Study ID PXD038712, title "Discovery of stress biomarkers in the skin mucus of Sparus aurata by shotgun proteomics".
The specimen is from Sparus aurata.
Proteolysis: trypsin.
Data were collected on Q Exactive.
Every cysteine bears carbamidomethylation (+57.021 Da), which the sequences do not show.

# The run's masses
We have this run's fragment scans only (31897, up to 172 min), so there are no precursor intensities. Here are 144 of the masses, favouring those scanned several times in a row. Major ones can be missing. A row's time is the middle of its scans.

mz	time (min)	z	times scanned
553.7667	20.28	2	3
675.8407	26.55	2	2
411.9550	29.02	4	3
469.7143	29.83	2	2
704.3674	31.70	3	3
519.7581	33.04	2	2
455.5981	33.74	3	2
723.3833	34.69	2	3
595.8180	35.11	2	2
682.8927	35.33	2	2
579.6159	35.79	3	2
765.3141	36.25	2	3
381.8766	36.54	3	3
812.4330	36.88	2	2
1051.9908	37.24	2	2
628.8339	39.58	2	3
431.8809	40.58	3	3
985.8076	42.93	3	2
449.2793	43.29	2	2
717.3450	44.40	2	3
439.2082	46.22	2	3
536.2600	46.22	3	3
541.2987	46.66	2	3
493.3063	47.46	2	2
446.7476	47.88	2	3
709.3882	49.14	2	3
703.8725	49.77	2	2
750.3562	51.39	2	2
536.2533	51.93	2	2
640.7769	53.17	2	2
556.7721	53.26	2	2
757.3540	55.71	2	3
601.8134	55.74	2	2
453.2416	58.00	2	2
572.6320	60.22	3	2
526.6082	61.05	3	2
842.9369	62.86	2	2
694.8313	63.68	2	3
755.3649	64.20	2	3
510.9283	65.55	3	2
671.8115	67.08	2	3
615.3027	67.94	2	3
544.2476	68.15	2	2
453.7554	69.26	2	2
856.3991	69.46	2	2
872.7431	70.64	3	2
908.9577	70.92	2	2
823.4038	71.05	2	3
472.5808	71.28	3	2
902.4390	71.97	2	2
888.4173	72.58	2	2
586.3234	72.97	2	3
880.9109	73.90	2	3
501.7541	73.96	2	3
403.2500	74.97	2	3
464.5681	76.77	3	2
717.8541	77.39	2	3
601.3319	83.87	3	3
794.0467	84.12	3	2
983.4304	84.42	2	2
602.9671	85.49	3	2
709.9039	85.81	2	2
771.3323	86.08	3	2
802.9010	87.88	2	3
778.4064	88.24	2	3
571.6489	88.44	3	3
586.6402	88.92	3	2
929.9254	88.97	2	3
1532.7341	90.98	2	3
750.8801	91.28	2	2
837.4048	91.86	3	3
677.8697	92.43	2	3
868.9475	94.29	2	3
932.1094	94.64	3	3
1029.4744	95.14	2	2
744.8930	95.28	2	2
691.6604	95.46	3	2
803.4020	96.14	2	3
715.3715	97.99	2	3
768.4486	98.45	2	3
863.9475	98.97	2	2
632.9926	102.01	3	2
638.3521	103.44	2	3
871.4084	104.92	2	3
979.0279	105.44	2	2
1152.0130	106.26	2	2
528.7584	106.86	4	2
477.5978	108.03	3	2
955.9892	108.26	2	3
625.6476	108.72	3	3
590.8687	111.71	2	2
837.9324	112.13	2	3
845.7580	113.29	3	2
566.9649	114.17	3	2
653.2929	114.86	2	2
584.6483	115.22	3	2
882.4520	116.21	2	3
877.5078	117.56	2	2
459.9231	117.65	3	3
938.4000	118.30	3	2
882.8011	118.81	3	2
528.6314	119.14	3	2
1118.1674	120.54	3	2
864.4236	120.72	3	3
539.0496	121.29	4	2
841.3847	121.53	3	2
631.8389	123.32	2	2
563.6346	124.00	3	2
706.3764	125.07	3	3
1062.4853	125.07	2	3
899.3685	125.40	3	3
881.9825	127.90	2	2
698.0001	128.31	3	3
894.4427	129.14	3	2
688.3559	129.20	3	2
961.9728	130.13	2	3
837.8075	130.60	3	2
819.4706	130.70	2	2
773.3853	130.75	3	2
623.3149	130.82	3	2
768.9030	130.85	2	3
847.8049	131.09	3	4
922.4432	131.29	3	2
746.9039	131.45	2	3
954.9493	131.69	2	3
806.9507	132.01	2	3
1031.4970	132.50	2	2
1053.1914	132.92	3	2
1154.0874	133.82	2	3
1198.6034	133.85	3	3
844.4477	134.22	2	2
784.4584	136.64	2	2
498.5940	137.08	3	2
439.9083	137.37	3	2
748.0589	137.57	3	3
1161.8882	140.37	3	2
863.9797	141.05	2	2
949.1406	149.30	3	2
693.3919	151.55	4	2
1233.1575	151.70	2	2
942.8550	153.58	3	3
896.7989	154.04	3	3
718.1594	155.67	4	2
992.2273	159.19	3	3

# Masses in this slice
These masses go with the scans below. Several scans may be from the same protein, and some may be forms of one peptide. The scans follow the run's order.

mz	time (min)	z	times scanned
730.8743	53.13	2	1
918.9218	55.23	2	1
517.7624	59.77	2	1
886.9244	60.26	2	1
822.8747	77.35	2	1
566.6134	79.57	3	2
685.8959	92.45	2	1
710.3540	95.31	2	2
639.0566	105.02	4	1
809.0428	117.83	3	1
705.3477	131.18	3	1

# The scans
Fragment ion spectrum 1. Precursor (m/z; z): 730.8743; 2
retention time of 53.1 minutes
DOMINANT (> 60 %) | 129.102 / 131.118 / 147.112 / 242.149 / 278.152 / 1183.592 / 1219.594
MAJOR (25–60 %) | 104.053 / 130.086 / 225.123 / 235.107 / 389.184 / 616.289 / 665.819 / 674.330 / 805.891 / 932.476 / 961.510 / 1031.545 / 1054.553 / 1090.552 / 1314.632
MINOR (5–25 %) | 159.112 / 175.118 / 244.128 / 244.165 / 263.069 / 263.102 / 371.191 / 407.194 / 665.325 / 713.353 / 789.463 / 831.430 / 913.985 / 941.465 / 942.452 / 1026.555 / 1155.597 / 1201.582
First choice: LQEEGDRLIEMK
Conf.: 99%
Source protein: Envoplakin a (evpla, A0A671YGU6)
Fragment assignments:
- imm(M), 104.053
- y1-H2O, 129.102
- y1-NH3, 130.086
- y1, 147.112
- b2-NH3, 225.123
- b2, 242.149
- y2, 278.152
- b3, 371.191
- y3-H2O, 389.184
- y3, 407.194
- y11-H2O^2, 665.325
- y11-NH3^2, 665.819
- y11^2, 674.330
- y6, 789.463
- b8, 941.465
- y8, 961.510
- a9, 1026.555
- b9, 1054.553
- y9, 1090.552
- a10, 1155.597
- b10, 1183.592
- y10-H2O, 1201.582
- y10, 1219.594
- b11, 1314.632

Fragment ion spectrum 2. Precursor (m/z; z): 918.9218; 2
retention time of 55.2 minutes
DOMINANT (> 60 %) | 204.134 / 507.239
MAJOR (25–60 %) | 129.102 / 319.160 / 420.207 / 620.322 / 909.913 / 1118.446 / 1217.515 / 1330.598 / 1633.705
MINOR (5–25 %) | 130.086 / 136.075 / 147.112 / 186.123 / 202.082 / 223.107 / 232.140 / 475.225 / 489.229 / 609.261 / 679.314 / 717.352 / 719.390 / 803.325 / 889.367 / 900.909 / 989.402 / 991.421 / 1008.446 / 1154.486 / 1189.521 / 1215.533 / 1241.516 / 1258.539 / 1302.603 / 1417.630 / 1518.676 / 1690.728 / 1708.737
First choice: SNSDNERWEVISTDGK
Conf.: 99%
Source protein: Envoplakin a (evpla, A0A671YGU6)
Fragment assignments:
- y1-H2O, 129.102
- y1-NH3, 130.086
- y1, 147.112
- y2-H2O, 186.123
- b2, 202.082
- y2, 204.134
- y3, 319.160
- y4, 420.207
- y5-H2O, 489.229
- y5, 507.239
- b10^2, 609.261
- y6, 620.322
- y12^2, 717.352
- y7, 719.390
- b7, 803.325
- p-H2O^2, 909.913
- b8, 989.402
- b9, 1118.446
- a10, 1189.521
- b10, 1217.515
- a11, 1302.603
- b11, 1330.598
- b12, 1417.630
- b13, 1518.676
- b14, 1633.705
- b15, 1690.728

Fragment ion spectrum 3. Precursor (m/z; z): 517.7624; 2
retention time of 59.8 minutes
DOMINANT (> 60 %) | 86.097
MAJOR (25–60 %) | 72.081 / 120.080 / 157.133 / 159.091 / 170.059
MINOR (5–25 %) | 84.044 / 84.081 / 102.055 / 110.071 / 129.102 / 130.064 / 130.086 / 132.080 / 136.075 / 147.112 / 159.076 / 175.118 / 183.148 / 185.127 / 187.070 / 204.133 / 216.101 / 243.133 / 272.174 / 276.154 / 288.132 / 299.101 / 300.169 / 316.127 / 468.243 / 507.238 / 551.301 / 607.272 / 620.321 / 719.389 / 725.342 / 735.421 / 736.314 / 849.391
Compared with scan 2, the neutral mass is about 802.32 Da lighter. Shared peaks include scan 2's y1, y2, y5, y6 and y7. Moved by the same mass: that scan's b9 to 316.127 (b2 here).
First choice: WEVISTDGK
Conf.: 99%
Source protein: Envoplakin a (evpla, A0A671YGU6)
Fragment assignments:
- imm(V), 72.081
- imm(E-H2O), 84.044
- imm(K-NH3), 84.081
- imm(L/I), 86.097
- imm(E), 102.055
- y1-H2O, 129.102
- y1-NH3, 130.086
- y1, 147.112
- imm(W), 159.091
- y2, 204.133
- a2, 288.132
- b2, 316.127
- y5, 507.238
- y6, 620.321
- y7, 719.389

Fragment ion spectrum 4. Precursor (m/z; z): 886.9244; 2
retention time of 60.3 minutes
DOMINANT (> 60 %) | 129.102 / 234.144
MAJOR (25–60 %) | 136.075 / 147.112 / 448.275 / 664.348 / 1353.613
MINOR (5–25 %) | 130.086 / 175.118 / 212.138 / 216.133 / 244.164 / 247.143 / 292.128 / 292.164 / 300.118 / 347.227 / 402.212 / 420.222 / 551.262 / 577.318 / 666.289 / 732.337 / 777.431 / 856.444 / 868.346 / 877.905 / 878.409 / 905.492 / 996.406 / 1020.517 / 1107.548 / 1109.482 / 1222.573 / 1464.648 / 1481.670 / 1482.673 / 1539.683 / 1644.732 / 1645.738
First choice: KYQMDSDQLSETLSK
Conf.: 99%
Source protein: Envoplakin a (evpla, A0A671YGU6)
Fragment assignments:
- y1-H2O, 129.102
- y1-NH3, 130.086
- imm(Y), 136.075
- y1, 147.112
- y2-H2O, 216.133
- y2, 234.144
- internal YQ, 292.128
- b2, 292.164
- y3, 347.227
- b3-H2O, 402.212
- b3, 420.222
- y4, 448.275
- b4, 551.262
- y5, 577.318
- y6, 664.348
- b5, 666.289
- y13-H2O^2, 732.337
- y7, 777.431
- b7, 868.346
- p-H2O^2, 877.905
- p-NH3^2, 878.409
- y8, 905.492
- b8, 996.406
- y9, 1020.517
- y10, 1107.548
- b9, 1109.482
- y11, 1222.573
- y12, 1353.613
- y13-NH3, 1464.648
- y13, 1481.670
- y13 M+1, 1482.673
- b13, 1539.683
- y14, 1644.732
- y14 M+1, 1645.738

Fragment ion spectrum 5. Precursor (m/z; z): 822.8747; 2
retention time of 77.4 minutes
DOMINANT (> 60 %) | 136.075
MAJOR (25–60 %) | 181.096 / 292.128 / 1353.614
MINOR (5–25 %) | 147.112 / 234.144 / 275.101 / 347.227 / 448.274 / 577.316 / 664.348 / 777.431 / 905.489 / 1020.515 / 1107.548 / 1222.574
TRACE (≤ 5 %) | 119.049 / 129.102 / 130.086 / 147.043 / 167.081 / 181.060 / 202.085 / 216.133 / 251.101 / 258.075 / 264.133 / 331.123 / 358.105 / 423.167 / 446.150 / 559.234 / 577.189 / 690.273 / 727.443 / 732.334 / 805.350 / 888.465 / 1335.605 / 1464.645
Relative to scan 4, the neutral mass is about 128.10 Da lighter. Shared peaks include scan 4's y5, y6, y7, y8, y9, y10, y11 and y12. Moved by the same mass: scan 4's b3 to 292.128 (b2 here), b4 to 423.167 (b3 here).
First choice: YQMDSDQLSETLSK
Conf.: 99%
Source protein: Envoplakin a (evpla, A0A671YGU6)
Fragment assignments:
- y1-H2O, 129.102
- y1-NH3, 130.086
- imm(Y), 136.075
- y1, 147.112
- y2-H2O, 216.133
- y2, 234.144
- a2, 264.133
- b2-NH3, 275.101
- b2, 292.128
- internal SDQ, 331.123
- y3, 347.227
- b3, 423.167
- internal DSDQ, 446.150
- y4, 448.274
- y5, 577.316
- y6, 664.348
- y13-H2O^2, 732.334
- y7, 777.431
- y8-NH3, 888.465
- y8, 905.489
- y9, 1020.515
- y10, 1107.548
- y11, 1222.574
- y12-H2O, 1335.605
- y12, 1353.614
- y13-NH3, 1464.645

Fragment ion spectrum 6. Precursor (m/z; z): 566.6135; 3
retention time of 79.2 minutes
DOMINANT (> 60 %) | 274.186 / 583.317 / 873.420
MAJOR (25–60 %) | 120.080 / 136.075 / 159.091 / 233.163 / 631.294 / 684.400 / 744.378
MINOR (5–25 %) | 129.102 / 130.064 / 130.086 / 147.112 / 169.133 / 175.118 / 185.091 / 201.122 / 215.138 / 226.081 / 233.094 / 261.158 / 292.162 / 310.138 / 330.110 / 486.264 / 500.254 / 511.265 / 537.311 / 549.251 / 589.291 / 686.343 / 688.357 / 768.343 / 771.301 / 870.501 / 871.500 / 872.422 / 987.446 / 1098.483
First choice: QDWSDRIVDPPDVR
Conf.: 90%
Source protein: Envoplakin a (evpla, A0A671YGU6)
Fragment assignments:
- imm(W), 159.091
- y1, 175.118
- b2-H2O, 226.081
- y2, 274.186
- y5^2, 292.162
- internal DPP, 310.138
- y4, 486.264
- b9-H2O^2, 549.251
- y5, 583.317
- b6-NH3, 771.301
- b9-NH3, 1098.483

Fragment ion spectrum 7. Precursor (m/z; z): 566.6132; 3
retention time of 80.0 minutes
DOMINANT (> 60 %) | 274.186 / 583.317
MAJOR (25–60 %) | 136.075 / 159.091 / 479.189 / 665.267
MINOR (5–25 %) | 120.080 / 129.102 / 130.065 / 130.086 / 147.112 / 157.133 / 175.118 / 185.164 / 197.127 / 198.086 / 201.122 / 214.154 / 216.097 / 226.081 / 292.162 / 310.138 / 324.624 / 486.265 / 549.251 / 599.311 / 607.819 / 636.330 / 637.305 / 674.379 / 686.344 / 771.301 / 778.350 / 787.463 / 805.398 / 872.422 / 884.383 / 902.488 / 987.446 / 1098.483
Same precursor as scan 6. Recurring here: scan 6's y1, y2, y4, y5 and y5^2.
First choice: QDWSDRIVDPPDVR
Conf.: 90%
Source protein: Envoplakin a (evpla, A0A671YGU6)
Fragment assignments:
- imm(W), 159.091
- y1, 175.118
- a2, 216.097
- b2-H2O, 226.081
- y2, 274.186
- y5^2, 292.162
- internal DPP, 310.138
- y4, 486.265
- b9-H2O^2, 549.251
- y5, 583.317
- b6-NH3, 771.301
- b7-NH3, 884.383
- b9-NH3, 1098.483

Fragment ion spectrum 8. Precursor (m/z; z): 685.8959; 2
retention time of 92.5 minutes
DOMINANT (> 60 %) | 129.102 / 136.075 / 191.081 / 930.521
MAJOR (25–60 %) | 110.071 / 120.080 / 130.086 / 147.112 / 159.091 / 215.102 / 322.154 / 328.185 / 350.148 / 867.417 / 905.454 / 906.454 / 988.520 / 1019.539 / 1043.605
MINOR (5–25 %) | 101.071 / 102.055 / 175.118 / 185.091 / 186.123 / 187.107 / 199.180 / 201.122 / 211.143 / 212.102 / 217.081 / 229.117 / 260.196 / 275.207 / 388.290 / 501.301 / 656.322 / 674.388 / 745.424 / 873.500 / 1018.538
First choice: VDLLGGELADIKK
Conf.: 99%
Source protein: Envoplakin a (evpla, A0A671YGU6)
Fragment assignments:
- imm(E), 102.055
- y1-H2O, 129.102
- y1-NH3, 130.086
- y1, 147.112
- a2, 187.107
- b2, 215.102
- y2, 275.207
- b3, 328.185
- y3, 388.290
- y8, 873.500
- y9, 930.521
- y10, 1043.605

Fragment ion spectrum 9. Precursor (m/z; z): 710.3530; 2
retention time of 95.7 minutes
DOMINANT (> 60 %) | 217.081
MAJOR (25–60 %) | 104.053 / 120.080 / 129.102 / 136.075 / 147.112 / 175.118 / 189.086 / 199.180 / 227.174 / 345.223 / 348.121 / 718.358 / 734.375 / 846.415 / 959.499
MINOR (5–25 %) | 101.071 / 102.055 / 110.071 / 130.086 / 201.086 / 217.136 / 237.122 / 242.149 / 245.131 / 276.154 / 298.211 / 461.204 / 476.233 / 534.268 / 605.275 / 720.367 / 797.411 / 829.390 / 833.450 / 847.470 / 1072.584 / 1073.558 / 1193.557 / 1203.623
First choice: SEMLLQLEAEEK
Conf.: 99%
Source protein: Envoplakin a (evpla, A0A671YGU6)
Fragment assignments:
- imm(Q), 101.071
- imm(E), 102.055
- imm(M), 104.053
- y1-H2O, 129.102
- y1-NH3, 130.086
- y1, 147.112
- a2, 189.086
- internal LL-CO, 199.180
- internal EA, 201.086
- b2, 217.081
- internal ML-CO, 217.136
- internal LL, 227.174
- internal LQ, 242.149
- internal ML, 245.131
- y2, 276.154
- b3, 348.121
- b4, 461.204
- y4, 476.233
- y5, 605.275
- y6, 718.358
- y7-NH3, 829.390
- y7, 846.415
- y8, 959.499
- y9, 1072.584
- y10, 1203.623

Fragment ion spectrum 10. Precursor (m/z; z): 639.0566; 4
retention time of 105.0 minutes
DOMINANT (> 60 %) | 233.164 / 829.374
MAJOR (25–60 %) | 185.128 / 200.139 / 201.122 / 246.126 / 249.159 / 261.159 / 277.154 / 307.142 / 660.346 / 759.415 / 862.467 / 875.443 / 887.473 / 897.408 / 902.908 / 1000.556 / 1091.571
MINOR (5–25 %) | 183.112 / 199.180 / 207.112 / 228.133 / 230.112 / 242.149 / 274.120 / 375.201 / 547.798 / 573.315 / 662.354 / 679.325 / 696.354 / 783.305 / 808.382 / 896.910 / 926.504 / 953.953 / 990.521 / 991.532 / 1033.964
First choice: FLNLCICQETHLDNVEEYKK
Conf.: 60%
Competing matches: other - 40%
Source protein: Envoplakin a (evpla, A0A671YGU6), if the peptide is right
Fragment assignments:
- a2, 233.164
- b2, 261.159
- b3, 375.201
- y5-NH3, 679.325
- y5, 696.354
- y13-NH3^2, 808.382
- y14^2, 896.910

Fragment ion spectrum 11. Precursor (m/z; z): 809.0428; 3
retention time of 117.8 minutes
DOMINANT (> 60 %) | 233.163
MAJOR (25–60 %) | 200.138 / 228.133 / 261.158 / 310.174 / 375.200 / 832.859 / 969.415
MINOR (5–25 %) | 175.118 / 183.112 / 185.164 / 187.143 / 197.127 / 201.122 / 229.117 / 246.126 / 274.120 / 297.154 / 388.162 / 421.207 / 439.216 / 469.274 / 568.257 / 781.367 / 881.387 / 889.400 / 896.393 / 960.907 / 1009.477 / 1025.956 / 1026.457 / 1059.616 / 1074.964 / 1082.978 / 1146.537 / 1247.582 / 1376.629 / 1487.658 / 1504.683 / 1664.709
First choice: FLNLCICQETHLDNVEEYK
Conf.: 99%
Source protein: Envoplakin a (evpla, A0A671YGU6)
Fragment assignments:
- internal LN-CO, 200.138
- internal LD-CO, 201.122
- internal LN, 228.133
- internal LD, 229.117
- a2, 233.163
- internal LC-CO, 246.126
- b2, 261.158
- internal LC, 274.120
- y2, 310.174
- b3, 375.200
- internal NLC, 388.162
- y3-H2O, 421.207
- y3, 439.216
- y4, 568.257
- y6, 781.367
- y13^2, 832.859
- y14^2, 889.400
- y7, 896.393
- y15-NH3^2, 960.907
- y15^2, 969.415
- y8, 1009.477
- y16^2, 1025.956
- y16^2 M+1, 1026.457
- y17^2, 1082.978
- y9, 1146.537
- y10, 1247.582
- y11, 1376.629
- y12-NH3, 1487.658
- y12, 1504.683
- y13, 1664.709

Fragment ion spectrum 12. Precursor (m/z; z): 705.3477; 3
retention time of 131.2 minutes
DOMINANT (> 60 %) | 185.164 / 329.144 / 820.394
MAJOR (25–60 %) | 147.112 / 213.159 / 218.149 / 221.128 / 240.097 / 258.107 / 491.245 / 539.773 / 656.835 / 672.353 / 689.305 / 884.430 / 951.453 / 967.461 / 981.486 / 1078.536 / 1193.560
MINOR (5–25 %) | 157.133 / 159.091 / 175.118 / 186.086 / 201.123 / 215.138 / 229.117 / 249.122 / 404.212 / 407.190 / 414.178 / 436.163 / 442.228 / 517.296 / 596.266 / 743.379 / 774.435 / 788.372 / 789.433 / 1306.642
First choice: TFPGVCFQVPPPDPEAIDK
Conf.: 90%
Source protein: Envoplakin a (evpla, A0A671YGU6)
Fragment assignments:
- y1, 147.112
- a2, 221.128
- b2, 249.122
- internal PPPD, 407.190
- internal PGVC, 414.178
- internal CFQ, 436.163
- y9^2, 491.245
- y10^2, 539.773
- y6, 672.353
- internal PGVCFQ, 689.305
- y8, 884.430
- y9, 981.486
- y10, 1078.536

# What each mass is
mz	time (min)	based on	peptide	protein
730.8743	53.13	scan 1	LQEEGDRLIEMK	evpla
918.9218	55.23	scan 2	SNSDNERWEVISTDGK	evpla
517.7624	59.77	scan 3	WEVISTDGK	evpla
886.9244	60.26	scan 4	KYQMDSDQLSETLSK	evpla
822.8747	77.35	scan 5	YQMDSDQLSETLSK	evpla
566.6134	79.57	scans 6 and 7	QDWSDRIVDPPDVR	evpla
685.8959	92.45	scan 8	VDLLGGELADIKK	evpla
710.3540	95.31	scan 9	SEMLLQLEAEEK	evpla
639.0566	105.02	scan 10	FLNLCICQETHLDNVEEYKK (uncertain)	evpla, if the peptide is right
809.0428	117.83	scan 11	FLNLCICQETHLDNVEEYK	evpla
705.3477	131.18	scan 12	TFPGVCFQVPPPDPEAIDK	evpla

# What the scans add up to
- Scans 1, 2, 3, 4, 5, 6, 7, 8, 9, 11 and 12: 10 peptides of Envoplakin a (evpla, A0A671YGU6). These scans cover residues 239-252, 273-284, 305-338, 354-365, 423-438 and 441-472 of its 1991 residues. Scan 10 may belong here too.